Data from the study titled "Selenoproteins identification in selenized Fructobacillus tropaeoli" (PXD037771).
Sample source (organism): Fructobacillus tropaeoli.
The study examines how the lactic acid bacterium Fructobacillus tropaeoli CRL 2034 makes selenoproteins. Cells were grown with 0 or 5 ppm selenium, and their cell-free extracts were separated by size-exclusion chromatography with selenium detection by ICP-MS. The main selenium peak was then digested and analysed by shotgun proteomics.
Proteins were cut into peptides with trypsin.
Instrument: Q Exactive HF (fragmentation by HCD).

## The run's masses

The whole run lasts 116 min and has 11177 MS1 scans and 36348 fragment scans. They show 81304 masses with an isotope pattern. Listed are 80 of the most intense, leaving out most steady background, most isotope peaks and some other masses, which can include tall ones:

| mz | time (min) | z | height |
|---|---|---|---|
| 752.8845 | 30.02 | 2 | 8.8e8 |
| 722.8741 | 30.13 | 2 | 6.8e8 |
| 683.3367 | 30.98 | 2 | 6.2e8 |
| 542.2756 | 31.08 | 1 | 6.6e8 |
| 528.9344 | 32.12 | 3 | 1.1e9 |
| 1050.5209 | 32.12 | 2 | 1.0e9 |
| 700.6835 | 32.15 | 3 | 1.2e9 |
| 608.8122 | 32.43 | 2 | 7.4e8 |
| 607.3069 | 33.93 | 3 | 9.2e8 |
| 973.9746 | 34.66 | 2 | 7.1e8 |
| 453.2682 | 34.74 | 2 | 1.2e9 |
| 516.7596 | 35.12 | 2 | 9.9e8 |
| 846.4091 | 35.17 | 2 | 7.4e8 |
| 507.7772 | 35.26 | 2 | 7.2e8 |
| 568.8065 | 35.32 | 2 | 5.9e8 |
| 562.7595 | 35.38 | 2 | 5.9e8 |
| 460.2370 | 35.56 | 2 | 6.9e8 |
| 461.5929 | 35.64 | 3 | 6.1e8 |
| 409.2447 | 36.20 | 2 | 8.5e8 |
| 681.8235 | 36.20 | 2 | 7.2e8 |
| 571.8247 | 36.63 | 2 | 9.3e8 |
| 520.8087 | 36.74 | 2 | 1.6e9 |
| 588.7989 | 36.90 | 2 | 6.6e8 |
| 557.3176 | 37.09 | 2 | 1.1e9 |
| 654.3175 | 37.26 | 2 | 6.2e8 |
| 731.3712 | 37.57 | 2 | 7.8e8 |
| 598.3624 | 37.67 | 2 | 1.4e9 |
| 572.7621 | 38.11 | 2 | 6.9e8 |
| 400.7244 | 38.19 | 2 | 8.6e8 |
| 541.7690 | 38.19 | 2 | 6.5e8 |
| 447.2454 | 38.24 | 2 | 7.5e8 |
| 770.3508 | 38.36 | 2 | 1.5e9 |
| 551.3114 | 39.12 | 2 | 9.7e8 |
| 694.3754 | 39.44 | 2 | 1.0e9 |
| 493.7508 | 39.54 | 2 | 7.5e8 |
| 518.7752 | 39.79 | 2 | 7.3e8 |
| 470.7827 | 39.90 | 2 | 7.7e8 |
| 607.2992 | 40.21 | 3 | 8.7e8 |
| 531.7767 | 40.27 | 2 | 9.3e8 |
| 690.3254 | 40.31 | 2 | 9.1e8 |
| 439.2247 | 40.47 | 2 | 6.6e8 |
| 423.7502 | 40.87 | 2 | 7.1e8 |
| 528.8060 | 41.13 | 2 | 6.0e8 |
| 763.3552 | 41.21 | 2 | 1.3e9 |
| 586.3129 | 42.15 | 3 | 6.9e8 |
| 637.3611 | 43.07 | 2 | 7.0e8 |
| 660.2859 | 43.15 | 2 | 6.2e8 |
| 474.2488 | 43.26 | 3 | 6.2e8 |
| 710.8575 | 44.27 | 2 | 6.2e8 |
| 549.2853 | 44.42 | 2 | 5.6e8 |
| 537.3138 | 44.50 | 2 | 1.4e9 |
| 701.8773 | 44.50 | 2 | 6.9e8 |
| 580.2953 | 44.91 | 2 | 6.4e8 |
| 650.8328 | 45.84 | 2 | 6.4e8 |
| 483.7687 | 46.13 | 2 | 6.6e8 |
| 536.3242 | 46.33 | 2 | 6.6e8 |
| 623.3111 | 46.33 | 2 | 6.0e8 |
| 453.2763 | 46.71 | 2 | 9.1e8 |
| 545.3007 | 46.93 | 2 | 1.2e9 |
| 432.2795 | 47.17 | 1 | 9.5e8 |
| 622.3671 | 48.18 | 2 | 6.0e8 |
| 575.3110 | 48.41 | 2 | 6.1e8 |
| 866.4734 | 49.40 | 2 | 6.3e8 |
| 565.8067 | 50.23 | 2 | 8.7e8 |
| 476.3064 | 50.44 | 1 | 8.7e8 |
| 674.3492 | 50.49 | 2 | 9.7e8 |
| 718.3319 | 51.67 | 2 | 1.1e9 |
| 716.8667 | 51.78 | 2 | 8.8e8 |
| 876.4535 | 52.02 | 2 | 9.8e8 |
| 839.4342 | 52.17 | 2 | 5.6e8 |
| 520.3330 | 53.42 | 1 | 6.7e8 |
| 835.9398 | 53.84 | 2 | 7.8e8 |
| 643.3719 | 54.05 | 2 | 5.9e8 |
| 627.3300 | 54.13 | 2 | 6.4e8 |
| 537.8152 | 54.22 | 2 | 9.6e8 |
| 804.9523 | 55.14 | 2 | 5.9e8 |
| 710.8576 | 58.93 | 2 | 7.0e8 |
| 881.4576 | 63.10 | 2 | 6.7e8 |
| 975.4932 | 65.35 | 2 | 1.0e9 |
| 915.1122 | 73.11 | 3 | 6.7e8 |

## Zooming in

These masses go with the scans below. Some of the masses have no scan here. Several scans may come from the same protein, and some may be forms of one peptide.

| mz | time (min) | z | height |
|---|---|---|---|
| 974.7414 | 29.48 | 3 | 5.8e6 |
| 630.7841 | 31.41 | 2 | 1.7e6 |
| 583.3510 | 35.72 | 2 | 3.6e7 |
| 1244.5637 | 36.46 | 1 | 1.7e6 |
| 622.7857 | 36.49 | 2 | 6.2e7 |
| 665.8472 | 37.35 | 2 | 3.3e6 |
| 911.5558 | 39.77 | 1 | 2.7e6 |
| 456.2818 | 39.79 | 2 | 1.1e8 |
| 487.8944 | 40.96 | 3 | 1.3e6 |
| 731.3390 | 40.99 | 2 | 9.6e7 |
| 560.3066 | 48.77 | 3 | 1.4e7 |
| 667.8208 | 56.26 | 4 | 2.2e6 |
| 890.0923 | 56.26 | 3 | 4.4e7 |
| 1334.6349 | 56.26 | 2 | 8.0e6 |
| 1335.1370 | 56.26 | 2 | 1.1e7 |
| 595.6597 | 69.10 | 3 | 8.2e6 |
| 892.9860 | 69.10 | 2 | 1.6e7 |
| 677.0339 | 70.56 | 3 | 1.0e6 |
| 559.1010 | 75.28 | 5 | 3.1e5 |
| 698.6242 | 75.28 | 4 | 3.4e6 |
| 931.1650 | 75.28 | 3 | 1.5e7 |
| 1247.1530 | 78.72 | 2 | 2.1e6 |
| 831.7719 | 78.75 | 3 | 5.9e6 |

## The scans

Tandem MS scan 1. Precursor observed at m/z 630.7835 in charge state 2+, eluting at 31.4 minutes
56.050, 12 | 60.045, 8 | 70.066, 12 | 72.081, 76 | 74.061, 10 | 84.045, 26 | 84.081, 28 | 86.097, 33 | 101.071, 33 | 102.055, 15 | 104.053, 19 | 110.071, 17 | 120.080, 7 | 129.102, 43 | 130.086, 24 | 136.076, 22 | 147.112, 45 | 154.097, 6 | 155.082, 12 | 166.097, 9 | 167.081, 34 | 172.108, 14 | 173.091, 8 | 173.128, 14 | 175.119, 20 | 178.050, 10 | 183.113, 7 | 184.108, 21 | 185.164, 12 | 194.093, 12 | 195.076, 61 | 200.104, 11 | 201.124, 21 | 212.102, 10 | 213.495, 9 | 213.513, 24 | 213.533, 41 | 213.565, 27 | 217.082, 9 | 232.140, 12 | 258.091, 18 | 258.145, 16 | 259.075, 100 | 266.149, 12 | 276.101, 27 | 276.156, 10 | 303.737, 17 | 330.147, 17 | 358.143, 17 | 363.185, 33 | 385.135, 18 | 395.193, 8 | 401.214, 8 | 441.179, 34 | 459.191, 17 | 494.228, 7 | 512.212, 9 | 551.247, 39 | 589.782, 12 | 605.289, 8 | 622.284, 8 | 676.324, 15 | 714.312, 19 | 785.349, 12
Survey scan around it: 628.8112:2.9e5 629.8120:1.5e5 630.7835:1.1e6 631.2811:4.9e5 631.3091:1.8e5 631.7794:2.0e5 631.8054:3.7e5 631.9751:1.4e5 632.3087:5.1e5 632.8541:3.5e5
Assignment: QM(ox)VTAYGMSEK
Confidence in the match: very strong, 99%
Fragment assignments:
m/z 259.075: b2-NH3
m/z 72.081: imm. V
m/z 147.112: y1
m/z 129.102: y1-H2O
m/z 551.247: y5
m/z 101.071: a1
m/z 363.185: y3
m/z 84.081: imm. K-NH3
m/z 276.101: b2
m/z 84.045: imm. E-H2O
m/z 130.086: y1-NH3
m/z 136.076: imm. Y
m/z 201.124: int(VT)
m/z 104.053: imm. M
m/z 714.312: y6
m/z 258.091: b2-H2O
m/z 358.143: b3-NH3
m/z 459.191: b4-NH3
m/z 258.145: y2-H2O
m/z 102.055: imm. E
m/z 173.128: int(VT-CO)
m/z 785.349: y7
m/z 155.082: int(TA-H2O)
m/z 74.061: imm. T
m/z 276.156: y2
m/z 212.102: b2-CH4SO
m/z 217.082: int(SE)
m/z 173.091: int(TA)
m/z 60.045: imm. S
m/z 494.228: y4
m/z 183.113: int(VT-H2O)

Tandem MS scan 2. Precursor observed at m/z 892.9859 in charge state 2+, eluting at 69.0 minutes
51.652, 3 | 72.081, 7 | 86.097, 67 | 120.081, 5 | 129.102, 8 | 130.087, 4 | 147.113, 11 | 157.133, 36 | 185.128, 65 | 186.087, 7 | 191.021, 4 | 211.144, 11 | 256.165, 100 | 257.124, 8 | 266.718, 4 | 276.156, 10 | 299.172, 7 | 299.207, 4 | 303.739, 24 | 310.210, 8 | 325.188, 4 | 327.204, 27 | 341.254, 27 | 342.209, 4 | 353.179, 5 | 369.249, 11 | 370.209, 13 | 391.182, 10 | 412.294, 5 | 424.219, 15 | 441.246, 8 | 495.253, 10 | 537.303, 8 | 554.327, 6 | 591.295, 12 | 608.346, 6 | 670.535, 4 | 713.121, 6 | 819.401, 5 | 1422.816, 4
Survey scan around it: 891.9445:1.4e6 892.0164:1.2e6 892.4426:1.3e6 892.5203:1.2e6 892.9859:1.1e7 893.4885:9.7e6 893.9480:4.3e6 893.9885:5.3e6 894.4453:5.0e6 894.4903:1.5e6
Assignment: LAAIANALLDVESLDEK
Confidence in the match: very strong, 99%
Fragment assignments:
m/z 256.165: b3
m/z 86.097: imm. L/I
m/z 185.128: b2
m/z 157.133: a2
m/z 341.254: a4
m/z 327.204: int(AAIA)
m/z 370.209: int(AIAN)
m/z 591.295: y5
m/z 147.113: y1
m/z 369.249: b4
m/z 276.156: y2
m/z 391.182: y3
m/z 257.124: int(ANA)
m/z 129.102: y1-H2O
m/z 537.303: b6-NH3
m/z 72.081: imm. V
m/z 186.087: int(AN)
m/z 299.172: int(IAN)
m/z 608.346: b7-NH3
m/z 554.327: b6
m/z 819.401: y7
m/z 130.087: y1-NH3

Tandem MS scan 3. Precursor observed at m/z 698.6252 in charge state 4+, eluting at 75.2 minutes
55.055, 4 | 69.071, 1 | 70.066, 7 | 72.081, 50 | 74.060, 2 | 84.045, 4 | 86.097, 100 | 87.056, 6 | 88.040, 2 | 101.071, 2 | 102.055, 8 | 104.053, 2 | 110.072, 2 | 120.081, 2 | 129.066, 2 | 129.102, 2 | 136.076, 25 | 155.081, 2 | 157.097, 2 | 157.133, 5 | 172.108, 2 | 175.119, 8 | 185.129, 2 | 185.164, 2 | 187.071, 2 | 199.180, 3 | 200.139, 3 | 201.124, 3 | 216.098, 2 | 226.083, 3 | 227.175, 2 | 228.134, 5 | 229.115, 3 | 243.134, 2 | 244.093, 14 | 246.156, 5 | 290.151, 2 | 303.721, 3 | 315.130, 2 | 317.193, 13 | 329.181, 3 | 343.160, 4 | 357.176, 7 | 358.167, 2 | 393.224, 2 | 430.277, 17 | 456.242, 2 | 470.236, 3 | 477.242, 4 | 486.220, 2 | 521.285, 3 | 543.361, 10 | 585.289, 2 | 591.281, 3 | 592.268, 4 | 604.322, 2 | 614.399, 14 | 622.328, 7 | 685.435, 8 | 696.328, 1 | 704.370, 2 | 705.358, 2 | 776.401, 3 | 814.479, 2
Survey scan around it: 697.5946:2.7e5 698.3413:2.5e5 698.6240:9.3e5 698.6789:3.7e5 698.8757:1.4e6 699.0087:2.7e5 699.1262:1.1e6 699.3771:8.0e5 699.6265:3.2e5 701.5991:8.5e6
Assignment: AIAHQTPGYVGADLENLLNEAALLAAR
Confidence in the match: very strong, 99%
Fragment assignments:
m/z 86.097: imm. L/I
m/z 72.081: imm. V
m/z 136.076: imm. Y
m/z 430.277: y4
m/z 614.399: y6
m/z 317.193: y3
m/z 543.361: y5
m/z 685.435: y7
m/z 175.119: y1
m/z 102.055: imm. E
m/z 70.066: imm. P
m/z 622.328: b6
m/z 87.056: imm. N
m/z 246.156: y2
m/z 157.133: a2
m/z 228.134: int(NL)
m/z 343.160: int(VGAD)
m/z 84.045: imm. E-H2O
m/z 470.236: b9^2
m/z 200.139: int(NL-CO)
m/z 776.401: b8
m/z 521.285: b5
m/z 199.180: int(LL-CO)
m/z 185.129: b2
m/z 101.071: imm. Q
m/z 315.130: int(NEA)
m/z 227.175: int(LL)
m/z 155.081: int(PG)
m/z 814.479: y8
m/z 88.040: imm. D
m/z 393.224: b4
m/z 74.060: imm. T
m/z 604.322: b6-H2O
m/z 243.134: int(LE)
m/z 129.066: int(GA)
m/z 110.072: imm. H
m/z 129.102: int(VG-CO)
m/z 157.097: int(VG)
Probable co-eluting peptide: DAGLSFNDIDEVILNGGSTR, 3+, precursor 698.34. Ions: b2 187.071, b3 244.093, b4 357.176, y5 477.242, b6 591.281, y7 704.370

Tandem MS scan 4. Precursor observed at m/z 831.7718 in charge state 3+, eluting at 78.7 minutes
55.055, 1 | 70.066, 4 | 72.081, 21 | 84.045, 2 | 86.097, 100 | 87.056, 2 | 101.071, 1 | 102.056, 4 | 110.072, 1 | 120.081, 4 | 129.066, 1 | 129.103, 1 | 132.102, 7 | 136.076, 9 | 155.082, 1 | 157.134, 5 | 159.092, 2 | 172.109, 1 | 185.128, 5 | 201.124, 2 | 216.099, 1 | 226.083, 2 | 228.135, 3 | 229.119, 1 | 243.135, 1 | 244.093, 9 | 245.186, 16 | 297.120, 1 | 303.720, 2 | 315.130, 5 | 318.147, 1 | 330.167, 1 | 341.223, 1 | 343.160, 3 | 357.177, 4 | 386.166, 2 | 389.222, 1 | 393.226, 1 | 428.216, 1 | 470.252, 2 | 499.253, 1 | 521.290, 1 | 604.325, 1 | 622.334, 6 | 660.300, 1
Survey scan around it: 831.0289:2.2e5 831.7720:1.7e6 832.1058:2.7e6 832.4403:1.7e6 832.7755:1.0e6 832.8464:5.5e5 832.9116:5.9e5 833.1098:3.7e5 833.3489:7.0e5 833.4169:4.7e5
Compared with scan 3, this peptide measures about 298.18 Da lighter. Recurring here: scan 3's b2, b4, b5 and b6. Shifted by that mass: that scan's y4 to 132.102 (y1 here), y5 to 245.186 (y2 here).
Assignment: AIAHQTPGYVGADLENLLNEAALL
Confidence in the match: strong, 90%
Fragment assignments:
m/z 86.097: imm. L/I
m/z 72.081: imm. V
m/z 245.186: y2
m/z 244.093: int(EN)
m/z 136.076: imm. Y
m/z 132.102: y1
m/z 622.334: b6
m/z 157.134: a2
m/z 185.128: b2
m/z 315.130: int(NEA)
m/z 357.177: int(LEN)
m/z 102.056: imm. E
m/z 70.066: imm. P
m/z 228.135: int(NL)
m/z 343.160: int(VGAD)
m/z 386.166: int(NEAA)
m/z 201.124: int(DL-CO)
m/z 87.056: imm. N
m/z 226.083: int(EN-H2O)
m/z 84.045: imm. E-H2O
m/z 101.071: imm. Q
m/z 521.290: b5
m/z 229.119: int(DL)
m/z 428.216: int(LNEA)
m/z 110.072: imm. H
m/z 216.099: int(EN-CO)
m/z 318.147: int(PGY)
m/z 297.120: int(NEA-H2O)
m/z 129.066: int(GA)
m/z 243.135: int(LE)
m/z 393.226: b4
m/z 604.325: b6-H2O
m/z 155.082: int(PG)

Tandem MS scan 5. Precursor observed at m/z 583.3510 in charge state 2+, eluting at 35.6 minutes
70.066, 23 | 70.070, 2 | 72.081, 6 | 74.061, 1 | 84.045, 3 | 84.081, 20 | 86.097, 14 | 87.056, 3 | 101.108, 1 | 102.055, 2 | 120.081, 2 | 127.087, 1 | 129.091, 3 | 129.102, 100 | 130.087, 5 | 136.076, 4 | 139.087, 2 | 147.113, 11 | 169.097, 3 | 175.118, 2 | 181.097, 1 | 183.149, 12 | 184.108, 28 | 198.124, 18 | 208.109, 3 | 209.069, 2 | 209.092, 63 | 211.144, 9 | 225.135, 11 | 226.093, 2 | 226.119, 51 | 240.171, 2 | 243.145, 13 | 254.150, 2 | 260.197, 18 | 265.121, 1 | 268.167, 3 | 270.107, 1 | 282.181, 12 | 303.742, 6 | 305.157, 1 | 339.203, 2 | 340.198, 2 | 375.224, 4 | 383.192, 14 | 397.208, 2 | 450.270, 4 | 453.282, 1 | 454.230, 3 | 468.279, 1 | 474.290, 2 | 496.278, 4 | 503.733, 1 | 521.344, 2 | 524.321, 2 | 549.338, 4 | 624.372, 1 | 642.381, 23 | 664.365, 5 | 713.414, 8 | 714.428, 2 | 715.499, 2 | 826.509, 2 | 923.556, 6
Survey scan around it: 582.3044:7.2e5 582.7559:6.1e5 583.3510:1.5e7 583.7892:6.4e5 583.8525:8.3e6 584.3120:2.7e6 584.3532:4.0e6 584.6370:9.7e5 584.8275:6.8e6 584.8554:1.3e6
Assignment: NKPLAPAVDLK
Confidence in the match: very strong, 99%
Fragment assignments:
m/z 129.102: y1-H2O
m/z 226.119: b2-NH3
m/z 642.381: y6
m/z 70.066: imm. P
m/z 84.081: imm. K-NH3
m/z 260.197: y2
m/z 86.097: imm. L/I
m/z 383.192: int(PAVD)
m/z 243.145: b2
m/z 282.181: int(PLA)
m/z 147.113: y1
m/z 225.135: b2-H2O
m/z 713.414: y7
m/z 923.556: y9
m/z 72.081: imm. V
m/z 130.087: y1-NH3
m/z 375.224: y3
m/z 496.278: int(PAVDL)
m/z 549.338: int(PLAPAV)
m/z 450.270: int(PLAPA)
m/z 268.167: int(PAV)
m/z 87.056: a1
m/z 254.150: b5-NH3^2
m/z 339.203: int(APAV)
m/z 524.321: b5
m/z 340.198: b3
m/z 474.290: y4
m/z 826.509: y8
m/z 624.372: y6-H2O
m/z 101.108: imm. K
m/z 453.282: b4

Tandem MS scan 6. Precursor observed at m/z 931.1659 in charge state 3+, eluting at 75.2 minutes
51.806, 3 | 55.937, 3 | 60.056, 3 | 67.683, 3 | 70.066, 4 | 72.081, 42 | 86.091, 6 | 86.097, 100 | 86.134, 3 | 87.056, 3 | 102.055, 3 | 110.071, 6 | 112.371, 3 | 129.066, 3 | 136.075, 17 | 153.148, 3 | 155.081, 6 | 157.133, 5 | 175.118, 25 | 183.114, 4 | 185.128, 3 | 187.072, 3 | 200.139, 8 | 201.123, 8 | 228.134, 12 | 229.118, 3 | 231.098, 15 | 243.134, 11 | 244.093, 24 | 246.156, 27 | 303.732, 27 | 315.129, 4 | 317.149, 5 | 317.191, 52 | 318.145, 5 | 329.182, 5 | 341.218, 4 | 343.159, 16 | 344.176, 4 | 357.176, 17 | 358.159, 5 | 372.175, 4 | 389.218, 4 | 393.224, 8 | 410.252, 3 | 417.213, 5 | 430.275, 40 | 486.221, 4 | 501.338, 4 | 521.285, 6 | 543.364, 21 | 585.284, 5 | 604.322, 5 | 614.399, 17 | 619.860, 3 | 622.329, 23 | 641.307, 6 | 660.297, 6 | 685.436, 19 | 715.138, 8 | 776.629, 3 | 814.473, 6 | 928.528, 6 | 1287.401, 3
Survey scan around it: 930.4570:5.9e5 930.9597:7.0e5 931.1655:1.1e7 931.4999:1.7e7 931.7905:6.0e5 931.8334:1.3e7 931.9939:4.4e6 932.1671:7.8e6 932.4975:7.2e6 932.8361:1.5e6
Same neutral mass as scan 3, at another charge and at about the same time. Recurring here: scan 3's y1, y2, y3, y4, y5, y6, y7 and y8.
Assignment: AIAHQTPGYVGADLENLLNEAALLAAR
Confidence in the match: very strong, 99%
Fragment assignments:
m/z 86.097: imm. L/I
m/z 317.191: y3
m/z 72.081: imm. V
m/z 430.275: y4
m/z 246.156: y2
m/z 175.118: y1
m/z 244.093: int(EN)
m/z 622.329: b6
m/z 543.364: y5
m/z 685.436: y7
m/z 357.176: int(LEN)
m/z 614.399: y6
m/z 136.075: imm. Y
m/z 343.159: int(VGAD)
m/z 228.134: int(NL)
m/z 243.134: int(LE)
m/z 201.123: int(DL-CO)
m/z 393.224: b4
m/z 200.139: int(NL-CO)
m/z 521.285: b5
m/z 641.307: b13^2
m/z 814.473: y8
m/z 928.528: y9
m/z 155.081: int(PG)
m/z 110.071: imm. H
m/z 318.145: int(PGY)
m/z 358.159: int(DLE)
m/z 157.133: a2
m/z 604.322: b6-H2O
m/z 417.213: int(PGYV)
m/z 315.129: int(NEA)
m/z 341.218: int(NLL)
m/z 70.066: imm. P
m/z 187.072: int(AD)
m/z 185.128: b2
m/z 229.118: int(DL)
m/z 129.066: int(GA)
m/z 87.056: imm. N
m/z 102.055: imm. E

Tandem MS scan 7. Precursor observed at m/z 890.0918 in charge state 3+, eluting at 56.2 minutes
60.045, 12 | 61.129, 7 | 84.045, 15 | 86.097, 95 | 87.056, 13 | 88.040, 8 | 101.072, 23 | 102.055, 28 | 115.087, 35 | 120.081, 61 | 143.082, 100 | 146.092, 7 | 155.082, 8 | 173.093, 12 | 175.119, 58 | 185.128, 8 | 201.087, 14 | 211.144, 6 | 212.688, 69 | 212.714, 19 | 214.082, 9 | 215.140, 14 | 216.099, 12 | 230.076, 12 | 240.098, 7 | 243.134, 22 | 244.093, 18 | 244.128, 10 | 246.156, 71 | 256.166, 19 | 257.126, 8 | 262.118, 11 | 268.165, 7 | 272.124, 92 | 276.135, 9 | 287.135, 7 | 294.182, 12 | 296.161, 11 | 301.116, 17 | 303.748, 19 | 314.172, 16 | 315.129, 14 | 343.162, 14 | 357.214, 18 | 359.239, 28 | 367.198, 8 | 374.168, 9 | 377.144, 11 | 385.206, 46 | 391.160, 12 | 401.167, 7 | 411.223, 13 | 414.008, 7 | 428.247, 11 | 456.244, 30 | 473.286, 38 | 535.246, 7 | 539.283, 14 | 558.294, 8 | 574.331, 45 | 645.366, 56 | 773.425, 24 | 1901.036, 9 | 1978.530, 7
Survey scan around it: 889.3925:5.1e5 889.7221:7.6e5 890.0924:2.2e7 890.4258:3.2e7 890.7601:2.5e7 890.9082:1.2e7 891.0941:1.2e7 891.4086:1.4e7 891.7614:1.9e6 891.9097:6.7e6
Assignment: AAELATFNEASSGAANDFQQATNLAR
Confidence in the match: strong, 90%
Fragment assignments:
m/z 143.082: b2
m/z 86.097: imm. L/I
m/z 272.124: b3
m/z 246.156: y2
m/z 120.081: imm. F
m/z 175.119: y1
m/z 645.366: y6
m/z 385.206: b4
m/z 574.331: y5
m/z 473.286: y4
m/z 115.087: a2
m/z 456.244: b5
m/z 359.239: y3
m/z 102.055: imm. E
m/z 773.425: y7
m/z 101.072: imm. Q
m/z 243.134: int(EL)
m/z 357.214: a4
m/z 244.093: int(NE)
m/z 301.116: int(AND)
m/z 314.172: int(AEL)
m/z 84.045: imm. E-H2O
m/z 315.129: int(NEA)
m/z 539.283: b6-H2O
m/z 201.087: int(AE)
m/z 215.140: int(EL-CO)
m/z 87.056: imm. N
m/z 216.099: int(TN)
m/z 391.160: int(FNE)
m/z 60.045: imm. S
m/z 173.093: int(AT)
m/z 230.076: int(ND)
m/z 296.161: int(AEL-H2O)
m/z 262.118: int(FN)
m/z 428.247: a5
m/z 377.144: int(NDF)
m/z 244.128: a3
m/z 276.135: int(FQ)
m/z 367.198: b4-H2O
m/z 88.040: imm. D
m/z 155.082: int(AT-H2O)
m/z 185.128: int(LA)
m/z 257.126: int(QQ)
m/z 287.135: int(ATN)

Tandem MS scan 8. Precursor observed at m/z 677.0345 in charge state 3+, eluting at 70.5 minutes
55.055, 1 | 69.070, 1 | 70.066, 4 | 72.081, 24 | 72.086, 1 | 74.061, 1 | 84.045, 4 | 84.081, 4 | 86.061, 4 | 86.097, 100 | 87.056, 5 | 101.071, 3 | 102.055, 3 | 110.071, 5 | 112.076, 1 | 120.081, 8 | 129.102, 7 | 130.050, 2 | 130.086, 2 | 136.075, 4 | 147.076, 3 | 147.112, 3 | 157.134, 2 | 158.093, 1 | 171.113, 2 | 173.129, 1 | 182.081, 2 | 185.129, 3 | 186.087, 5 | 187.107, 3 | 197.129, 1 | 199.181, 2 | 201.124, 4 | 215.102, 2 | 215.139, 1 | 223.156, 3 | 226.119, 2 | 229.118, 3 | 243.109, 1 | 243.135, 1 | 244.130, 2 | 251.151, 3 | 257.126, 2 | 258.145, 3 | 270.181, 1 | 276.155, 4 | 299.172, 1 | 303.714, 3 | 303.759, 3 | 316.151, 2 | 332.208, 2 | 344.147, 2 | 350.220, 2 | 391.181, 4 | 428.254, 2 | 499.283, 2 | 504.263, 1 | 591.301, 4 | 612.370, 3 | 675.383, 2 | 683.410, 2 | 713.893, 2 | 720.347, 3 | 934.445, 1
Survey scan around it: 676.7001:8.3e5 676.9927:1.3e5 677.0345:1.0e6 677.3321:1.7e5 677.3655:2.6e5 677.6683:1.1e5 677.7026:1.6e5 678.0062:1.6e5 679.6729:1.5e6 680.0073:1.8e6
Assignment: DKLAAIANALLDVESLDEK isolated at M+1
Confidence in the match: very strong, 99%
Fragment assignments:
m/z 86.097: imm. L/I
m/z 72.081: imm. V
m/z 129.102: y1-H2O
m/z 87.056: imm. N
m/z 186.087: int(AN)
m/z 276.155: y2
m/z 591.301: y5
m/z 84.081: imm. K-NH3
m/z 201.124: int(SL)
m/z 391.181: y3
m/z 84.045: imm. E-H2O
m/z 229.118: int(LD)
m/z 187.107: int(DV-CO)
m/z 102.055: imm. E
m/z 147.112: y1
m/z 258.145: y2-H2O
m/z 185.129: int(LA)
m/z 612.370: b6
m/z 720.347: y6
m/z 499.283: b5
m/z 257.126: int(ANA)
m/z 130.086: y1-NH3
m/z 157.134: int(LA-CO)
m/z 215.102: int(DV)
m/z 683.410: b7
m/z 428.254: b4
m/z 226.119: b2-H2O
m/z 316.151: int(VES)
m/z 344.147: int(DVE)
m/z 244.130: b2
m/z 173.129: int(SL-CO)
m/z 504.263: y4
m/z 299.172: int(IAN)
m/z 158.093: int(AN-CO)
m/z 74.061: y1^2
m/z 934.445: y8

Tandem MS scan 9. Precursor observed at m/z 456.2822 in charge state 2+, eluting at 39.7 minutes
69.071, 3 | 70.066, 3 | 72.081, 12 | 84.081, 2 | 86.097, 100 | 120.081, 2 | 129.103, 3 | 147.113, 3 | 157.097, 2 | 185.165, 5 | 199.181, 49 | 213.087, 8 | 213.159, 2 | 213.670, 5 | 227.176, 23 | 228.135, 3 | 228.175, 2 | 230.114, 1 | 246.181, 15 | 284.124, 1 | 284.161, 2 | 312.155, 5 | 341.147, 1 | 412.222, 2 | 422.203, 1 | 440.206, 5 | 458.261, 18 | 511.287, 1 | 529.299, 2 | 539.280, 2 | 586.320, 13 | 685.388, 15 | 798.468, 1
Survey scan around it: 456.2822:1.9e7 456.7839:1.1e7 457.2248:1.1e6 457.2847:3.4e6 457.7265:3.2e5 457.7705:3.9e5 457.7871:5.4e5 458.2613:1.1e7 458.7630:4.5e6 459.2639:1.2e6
Assignment: ILVGAPDVK
Confidence in the match: very strong, 99%
Fragment assignments:
m/z 86.097: imm. L/I
m/z 199.181: a2
m/z 227.176: b2
m/z 458.261: y4
m/z 685.388: y7
m/z 246.181: y2
m/z 586.320: y6
m/z 72.081: imm. V
m/z 213.087: int(PD)
m/z 312.155: int(PDV)
m/z 185.165: int(LV-CO)
m/z 129.103: y1-H2O
m/z 147.113: y1
m/z 228.135: int(VGA)
m/z 70.066: imm. P
m/z 84.081: imm. K-NH3
m/z 529.299: y5
m/z 213.159: int(LV)
m/z 157.097: int(VG)
m/z 511.287: y5-H2O
m/z 284.124: int(APD)
m/z 798.468: y8
m/z 341.147: int(GAPD)

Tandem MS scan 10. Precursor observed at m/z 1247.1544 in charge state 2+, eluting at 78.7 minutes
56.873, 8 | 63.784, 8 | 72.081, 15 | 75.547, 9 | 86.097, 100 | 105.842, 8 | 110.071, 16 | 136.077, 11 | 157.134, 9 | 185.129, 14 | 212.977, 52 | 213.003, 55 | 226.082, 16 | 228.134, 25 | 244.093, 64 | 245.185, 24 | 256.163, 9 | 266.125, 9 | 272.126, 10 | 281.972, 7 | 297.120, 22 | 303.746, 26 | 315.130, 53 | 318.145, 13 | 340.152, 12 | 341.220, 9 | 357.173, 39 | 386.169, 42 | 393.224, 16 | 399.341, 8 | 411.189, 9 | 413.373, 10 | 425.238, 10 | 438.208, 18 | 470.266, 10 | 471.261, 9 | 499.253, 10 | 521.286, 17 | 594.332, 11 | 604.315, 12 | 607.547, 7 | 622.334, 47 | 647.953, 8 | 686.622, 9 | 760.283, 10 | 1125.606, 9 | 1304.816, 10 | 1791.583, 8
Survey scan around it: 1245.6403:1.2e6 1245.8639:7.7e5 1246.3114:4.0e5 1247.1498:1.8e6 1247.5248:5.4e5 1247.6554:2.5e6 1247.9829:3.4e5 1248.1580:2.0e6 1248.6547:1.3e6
Same neutral mass as scan 4, in a different charge state and at about the same time. The peaks in common include that scan's b2, b4, b5, b6 and y2.
Assignment: AIAHQTPGYVGADLENLLNEAALL
Confidence in the match: strong, 85%
Fragment assignments:
m/z 86.097: imm. L/I
m/z 244.093: int(GAD)
m/z 315.130: int(NEA)
m/z 622.334: b6
m/z 386.169: int(NEAA)
m/z 228.134: int(VGA)
m/z 245.185: y2
m/z 297.120: int(NEA-H2O)
m/z 438.208: int(AHQT)
m/z 521.286: b5
m/z 393.224: b4
m/z 110.071: imm. H
m/z 72.081: imm. V
m/z 185.129: b2
m/z 318.145: int(PGY)
m/z 604.315: b6-H2O
m/z 594.332: a6
m/z 136.077: imm. Y
m/z 272.126: int(EAA)
m/z 157.134: a2
m/z 341.220: int(NLL)
m/z 256.163: b3

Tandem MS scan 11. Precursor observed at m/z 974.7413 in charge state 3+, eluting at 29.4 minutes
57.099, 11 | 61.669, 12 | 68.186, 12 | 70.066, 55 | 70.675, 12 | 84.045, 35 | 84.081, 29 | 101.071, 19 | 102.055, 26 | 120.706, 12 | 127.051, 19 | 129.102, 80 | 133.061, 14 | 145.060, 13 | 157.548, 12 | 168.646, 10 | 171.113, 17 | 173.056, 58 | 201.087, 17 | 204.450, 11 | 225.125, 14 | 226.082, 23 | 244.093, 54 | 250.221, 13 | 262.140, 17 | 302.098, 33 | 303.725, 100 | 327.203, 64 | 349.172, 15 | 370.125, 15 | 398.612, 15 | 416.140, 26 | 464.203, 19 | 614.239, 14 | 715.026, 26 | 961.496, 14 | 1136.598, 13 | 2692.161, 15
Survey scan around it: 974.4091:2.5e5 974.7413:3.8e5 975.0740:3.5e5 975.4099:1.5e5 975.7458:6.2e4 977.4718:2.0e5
Assignment: GDENPTKPLDQNDDQAESADDTTDSDK isolated at M+1
Confidence in the match: strong, 90%
Fragment assignments:
m/z 129.102: y1-H2O
m/z 327.203: int(PTK)
m/z 173.056: b2
m/z 70.066: imm. P
m/z 84.045: imm. E-H2O
m/z 302.098: b3
m/z 84.081: imm. K-NH3
m/z 416.140: b4
m/z 102.055: imm. E
m/z 464.203: y4
m/z 101.071: imm. Q
m/z 262.140: y2
m/z 349.172: y3
m/z 614.239: b6
m/z 145.060: a2

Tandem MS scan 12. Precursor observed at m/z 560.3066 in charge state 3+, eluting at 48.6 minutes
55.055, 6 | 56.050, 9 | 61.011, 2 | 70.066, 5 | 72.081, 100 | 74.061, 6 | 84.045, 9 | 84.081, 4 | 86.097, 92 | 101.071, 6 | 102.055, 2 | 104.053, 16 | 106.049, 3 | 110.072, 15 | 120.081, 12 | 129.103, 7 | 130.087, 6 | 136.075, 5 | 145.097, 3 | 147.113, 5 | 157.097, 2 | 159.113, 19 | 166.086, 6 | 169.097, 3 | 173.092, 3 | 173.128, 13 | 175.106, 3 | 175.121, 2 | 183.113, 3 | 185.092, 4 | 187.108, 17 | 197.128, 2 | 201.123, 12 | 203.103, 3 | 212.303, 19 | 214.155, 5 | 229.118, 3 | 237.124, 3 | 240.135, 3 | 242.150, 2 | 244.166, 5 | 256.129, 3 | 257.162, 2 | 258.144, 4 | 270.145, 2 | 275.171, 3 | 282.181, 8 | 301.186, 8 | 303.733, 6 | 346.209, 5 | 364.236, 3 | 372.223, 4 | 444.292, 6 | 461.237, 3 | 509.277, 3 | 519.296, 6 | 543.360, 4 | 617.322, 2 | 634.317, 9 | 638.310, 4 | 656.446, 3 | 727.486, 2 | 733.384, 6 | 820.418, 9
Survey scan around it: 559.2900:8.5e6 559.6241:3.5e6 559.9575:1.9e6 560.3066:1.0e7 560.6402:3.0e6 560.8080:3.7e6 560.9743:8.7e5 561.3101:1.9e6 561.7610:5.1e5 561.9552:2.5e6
Assignment: TTAFHEAGHALVGLVR
Confidence in the match: strong, 90%
Fragment assignments:
m/z 72.081: imm. V
m/z 86.097: imm. L/I
m/z 110.072: imm. H
m/z 120.081: imm. F
m/z 84.045: imm. E-H2O
m/z 129.103: int(VG-CO)
m/z 444.292: y4
m/z 74.061: a1
m/z 185.092: b2-H2O
m/z 543.360: y5
m/z 256.129: b3-H2O
m/z 175.106: a2
m/z 173.092: int(TA)
m/z 656.446: y6
m/z 145.097: int(TA-CO)
m/z 203.103: b2
m/z 175.121: y1
m/z 727.486: y7
m/z 102.055: imm. E
m/z 157.097: int(VG)
m/z 257.162: y2-NH3

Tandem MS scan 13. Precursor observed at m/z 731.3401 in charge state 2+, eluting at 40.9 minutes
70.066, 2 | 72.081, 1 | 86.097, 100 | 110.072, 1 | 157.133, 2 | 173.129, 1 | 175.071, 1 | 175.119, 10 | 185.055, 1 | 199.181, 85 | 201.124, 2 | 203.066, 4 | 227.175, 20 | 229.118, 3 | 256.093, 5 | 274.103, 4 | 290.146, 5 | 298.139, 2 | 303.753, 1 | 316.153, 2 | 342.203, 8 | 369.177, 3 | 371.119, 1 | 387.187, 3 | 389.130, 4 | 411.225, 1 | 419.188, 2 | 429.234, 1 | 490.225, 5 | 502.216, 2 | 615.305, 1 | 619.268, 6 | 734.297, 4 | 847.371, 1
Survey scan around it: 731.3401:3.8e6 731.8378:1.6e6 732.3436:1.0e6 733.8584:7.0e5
Assignment: LIDSADLDEAEDR
Confidence in the match: very strong, 99%
Fragment assignments:
m/z 86.097: imm. L/I
m/z 199.181: a2
m/z 227.175: b2
m/z 175.119: y1
m/z 342.203: b3
m/z 619.268: y5
m/z 290.146: y2
m/z 490.225: y4
m/z 256.093: int(DSA-H2O)
m/z 734.297: y6
m/z 203.066: int(DS)
m/z 389.130: int(DSAD)
m/z 274.103: int(DSA)
m/z 229.118: int(ID)
m/z 387.187: int(IDSA)
m/z 419.188: y3
m/z 201.124: int(ID-CO)
m/z 298.139: int(IDS-H2O)
m/z 316.153: int(IDS)
m/z 429.234: b4
m/z 411.225: b4-H2O
m/z 185.055: int(DS-H2O)
m/z 847.371: y7
m/z 175.071: int(DS-CO)

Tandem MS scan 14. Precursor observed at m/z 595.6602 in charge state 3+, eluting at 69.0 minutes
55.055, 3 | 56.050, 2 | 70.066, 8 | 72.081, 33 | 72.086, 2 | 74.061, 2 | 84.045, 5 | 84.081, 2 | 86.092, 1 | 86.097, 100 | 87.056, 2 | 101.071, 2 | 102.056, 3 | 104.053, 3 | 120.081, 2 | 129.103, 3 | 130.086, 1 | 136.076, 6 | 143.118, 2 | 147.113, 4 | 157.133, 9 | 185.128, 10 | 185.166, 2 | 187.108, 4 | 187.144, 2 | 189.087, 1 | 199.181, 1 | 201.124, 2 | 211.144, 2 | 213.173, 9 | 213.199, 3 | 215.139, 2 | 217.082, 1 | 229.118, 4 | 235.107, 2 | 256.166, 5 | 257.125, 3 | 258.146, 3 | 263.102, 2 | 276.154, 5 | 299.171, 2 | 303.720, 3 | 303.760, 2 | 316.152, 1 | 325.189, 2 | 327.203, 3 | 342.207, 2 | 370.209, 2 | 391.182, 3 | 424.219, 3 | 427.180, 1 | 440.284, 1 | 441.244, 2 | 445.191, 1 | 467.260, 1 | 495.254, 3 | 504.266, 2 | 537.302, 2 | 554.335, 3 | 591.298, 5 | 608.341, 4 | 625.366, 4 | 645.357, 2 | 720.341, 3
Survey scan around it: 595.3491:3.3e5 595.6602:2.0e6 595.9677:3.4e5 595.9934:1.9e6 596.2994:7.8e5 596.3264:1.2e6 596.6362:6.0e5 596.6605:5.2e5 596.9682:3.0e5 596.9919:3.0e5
Same neutral mass as scan 2, in a different charge state and at about the same time. The peaks in common include that scan's b2, b3, b6, y1, y2, y3 and y5.
Assignment: LAAIANALLDVESLDEK
Confidence in the match: very strong, 99%
Fragment assignments:
m/z 86.097: imm. L/I
m/z 72.081: imm. V
m/z 185.128: b2
m/z 157.133: a2
m/z 256.166: b3
m/z 276.154: y2
m/z 591.298: y5
m/z 84.045: imm. E-H2O
m/z 608.341: b7-NH3
m/z 229.118: int(LD)
m/z 147.113: y1
m/z 625.366: b7
m/z 391.182: y3
m/z 258.146: y2-H2O
m/z 257.125: int(ANA)
m/z 554.335: b6
m/z 720.341: y6
m/z 102.056: imm. E
m/z 129.103: y1-H2O
m/z 327.203: int(AAIA)
m/z 370.209: int(AIAN)
m/z 504.266: y4
m/z 201.124: int(SL)
m/z 84.081: imm. K-NH3
m/z 299.171: int(IAN)
m/z 74.061: y1^2
m/z 87.056: imm. N
m/z 537.302: b6-NH3
m/z 189.087: int(ES-CO)
m/z 217.082: int(ES)
m/z 316.152: int(VES)
m/z 445.191: int(ESLD)
m/z 130.086: y1-NH3
m/z 440.284: b5

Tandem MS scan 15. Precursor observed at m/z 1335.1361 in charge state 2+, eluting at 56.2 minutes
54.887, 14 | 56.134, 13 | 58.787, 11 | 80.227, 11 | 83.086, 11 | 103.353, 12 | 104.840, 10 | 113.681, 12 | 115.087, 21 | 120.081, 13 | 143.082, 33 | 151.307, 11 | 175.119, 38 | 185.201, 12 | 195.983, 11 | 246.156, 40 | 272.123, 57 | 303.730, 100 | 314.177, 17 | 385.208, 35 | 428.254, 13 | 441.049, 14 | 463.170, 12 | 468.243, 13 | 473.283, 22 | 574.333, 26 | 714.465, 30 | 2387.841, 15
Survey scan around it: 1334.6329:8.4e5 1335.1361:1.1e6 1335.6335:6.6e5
Assignment: AAELATFNEASSGAANDFQQATNLAR isolated at M+1
Confidence in the match: strong, 90%
Fragment assignments:
m/z 272.123: b3
m/z 246.156: y2
m/z 175.119: y1
m/z 385.208: b4
m/z 143.082: b2
m/z 574.333: y5
m/z 473.283: y4
m/z 115.087: a2
m/z 120.081: imm. F

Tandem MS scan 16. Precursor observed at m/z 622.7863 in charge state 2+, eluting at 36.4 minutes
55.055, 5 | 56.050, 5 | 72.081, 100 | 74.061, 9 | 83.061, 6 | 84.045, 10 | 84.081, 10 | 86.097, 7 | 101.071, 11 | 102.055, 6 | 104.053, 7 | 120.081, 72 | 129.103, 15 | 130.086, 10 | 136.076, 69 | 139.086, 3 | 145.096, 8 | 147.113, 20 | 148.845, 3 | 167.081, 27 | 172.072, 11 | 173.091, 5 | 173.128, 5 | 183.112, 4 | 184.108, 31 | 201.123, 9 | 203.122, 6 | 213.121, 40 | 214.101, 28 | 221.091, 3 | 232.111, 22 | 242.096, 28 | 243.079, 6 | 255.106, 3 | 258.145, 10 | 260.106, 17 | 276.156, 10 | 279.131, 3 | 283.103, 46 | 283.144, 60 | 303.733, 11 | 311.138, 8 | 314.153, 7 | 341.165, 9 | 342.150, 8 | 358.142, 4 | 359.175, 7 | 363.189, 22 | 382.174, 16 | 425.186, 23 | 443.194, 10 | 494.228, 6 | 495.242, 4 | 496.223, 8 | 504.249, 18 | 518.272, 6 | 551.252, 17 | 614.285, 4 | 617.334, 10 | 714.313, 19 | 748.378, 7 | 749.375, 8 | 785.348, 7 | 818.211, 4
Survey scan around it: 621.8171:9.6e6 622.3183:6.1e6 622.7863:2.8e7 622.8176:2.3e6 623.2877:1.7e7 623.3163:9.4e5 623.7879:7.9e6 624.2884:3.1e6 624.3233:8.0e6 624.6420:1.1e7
Against scan 1, this peptide measures about 15.99 Da lighter. The peaks in common include that scan's y1, y2, y3, y4, y5, y6 and y7. Shifted by that mass: that scan's b2 to 260.106.
Assignment: QMVTAYGMSEK
Confidence in the match: very strong, 99%
Fragment assignments:
m/z 72.081: imm. V
m/z 136.076: imm. Y
m/z 242.096: b2-H2O
m/z 363.189: y3
m/z 232.111: a2
m/z 147.113: y1
m/z 714.313: y6
m/z 551.252: y5
m/z 260.106: b2
m/z 129.103: y1-H2O
m/z 101.071: a1
m/z 84.081: imm. K-NH3
m/z 443.194: b4-NH3
m/z 258.145: y2-H2O
m/z 276.156: y2
m/z 84.045: imm. E-H2O
m/z 130.086: y1-NH3
m/z 201.123: int(VT)
m/z 341.165: b3-H2O
m/z 74.061: imm. T
m/z 145.096: int(TA-CO)
m/z 342.150: b3-NH3
m/z 785.348: y7
m/z 359.175: b3
m/z 104.053: imm. M
m/z 243.079: b2-NH3
m/z 102.055: imm. E
m/z 494.228: y4
m/z 173.091: int(TA)
m/z 173.128: int(VT-CO)
m/z 183.112: int(VT-H2O)
m/z 221.091: int(YG)

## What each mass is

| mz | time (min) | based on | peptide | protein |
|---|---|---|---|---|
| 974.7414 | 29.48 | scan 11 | GDENPTKPLDQNDDQAESADDTTDSDK isolated at M+1 | ftsH |
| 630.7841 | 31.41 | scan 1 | QM(ox)VTAYGMSEK | ftsH |
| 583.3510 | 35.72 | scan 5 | NKPLAPAVDLK | ftsH |
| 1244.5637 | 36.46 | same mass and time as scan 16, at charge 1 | QMVTAYGMSEK | ftsH |
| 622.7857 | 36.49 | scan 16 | QMVTAYGMSEK | ftsH |
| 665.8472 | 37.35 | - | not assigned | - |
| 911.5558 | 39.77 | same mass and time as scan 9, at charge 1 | ILVGAPDVK | ftsH |
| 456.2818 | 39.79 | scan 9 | ILVGAPDVK | ftsH |
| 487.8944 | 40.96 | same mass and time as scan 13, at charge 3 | LIDSADLDEAEDR | ftsH |
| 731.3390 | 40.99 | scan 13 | LIDSADLDEAEDR | ftsH |
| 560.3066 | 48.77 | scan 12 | TTAFHEAGHALVGLVR | ftsH |
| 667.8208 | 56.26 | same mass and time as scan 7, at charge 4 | AAELATFNEASSGAANDFQQATNLAR | ftsH |
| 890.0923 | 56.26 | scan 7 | AAELATFNEASSGAANDFQQATNLAR | ftsH |
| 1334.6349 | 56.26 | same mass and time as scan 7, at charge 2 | AAELATFNEASSGAANDFQQATNLAR | ftsH |
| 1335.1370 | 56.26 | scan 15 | AAELATFNEASSGAANDFQQATNLAR isolated at M+1 | ftsH |
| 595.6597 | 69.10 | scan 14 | LAAIANALLDVESLDEK | ftsH |
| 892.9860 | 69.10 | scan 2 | LAAIANALLDVESLDEK | ftsH |
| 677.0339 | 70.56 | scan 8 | DKLAAIANALLDVESLDEK isolated at M+1 | ftsH |
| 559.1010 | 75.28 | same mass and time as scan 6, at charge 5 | AIAHQTPGYVGADLENLLNEAALLAAR | ftsH |
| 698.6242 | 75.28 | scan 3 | AIAHQTPGYVGADLENLLNEAALLAAR | ftsH |
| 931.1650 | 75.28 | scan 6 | AIAHQTPGYVGADLENLLNEAALLAAR | ftsH |
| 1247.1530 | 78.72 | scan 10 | AIAHQTPGYVGADLENLLNEAALL | ftsH |
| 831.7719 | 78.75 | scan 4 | AIAHQTPGYVGADLENLLNEAALL | ftsH |

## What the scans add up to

- Scans 1, 2, 3, 4, 5, 6, 7, 8, 9, 10, 11, 12, 13, 14, 15 and 16: 11 peptides of ATP-dependent zinc metalloprotease FtsH (ftsH, A0ABN9YVI6). These scans cover residues 354-362, 374-411, 416-428, 447-462, 511-547, 602-620 and 666-692 of its 692 residues.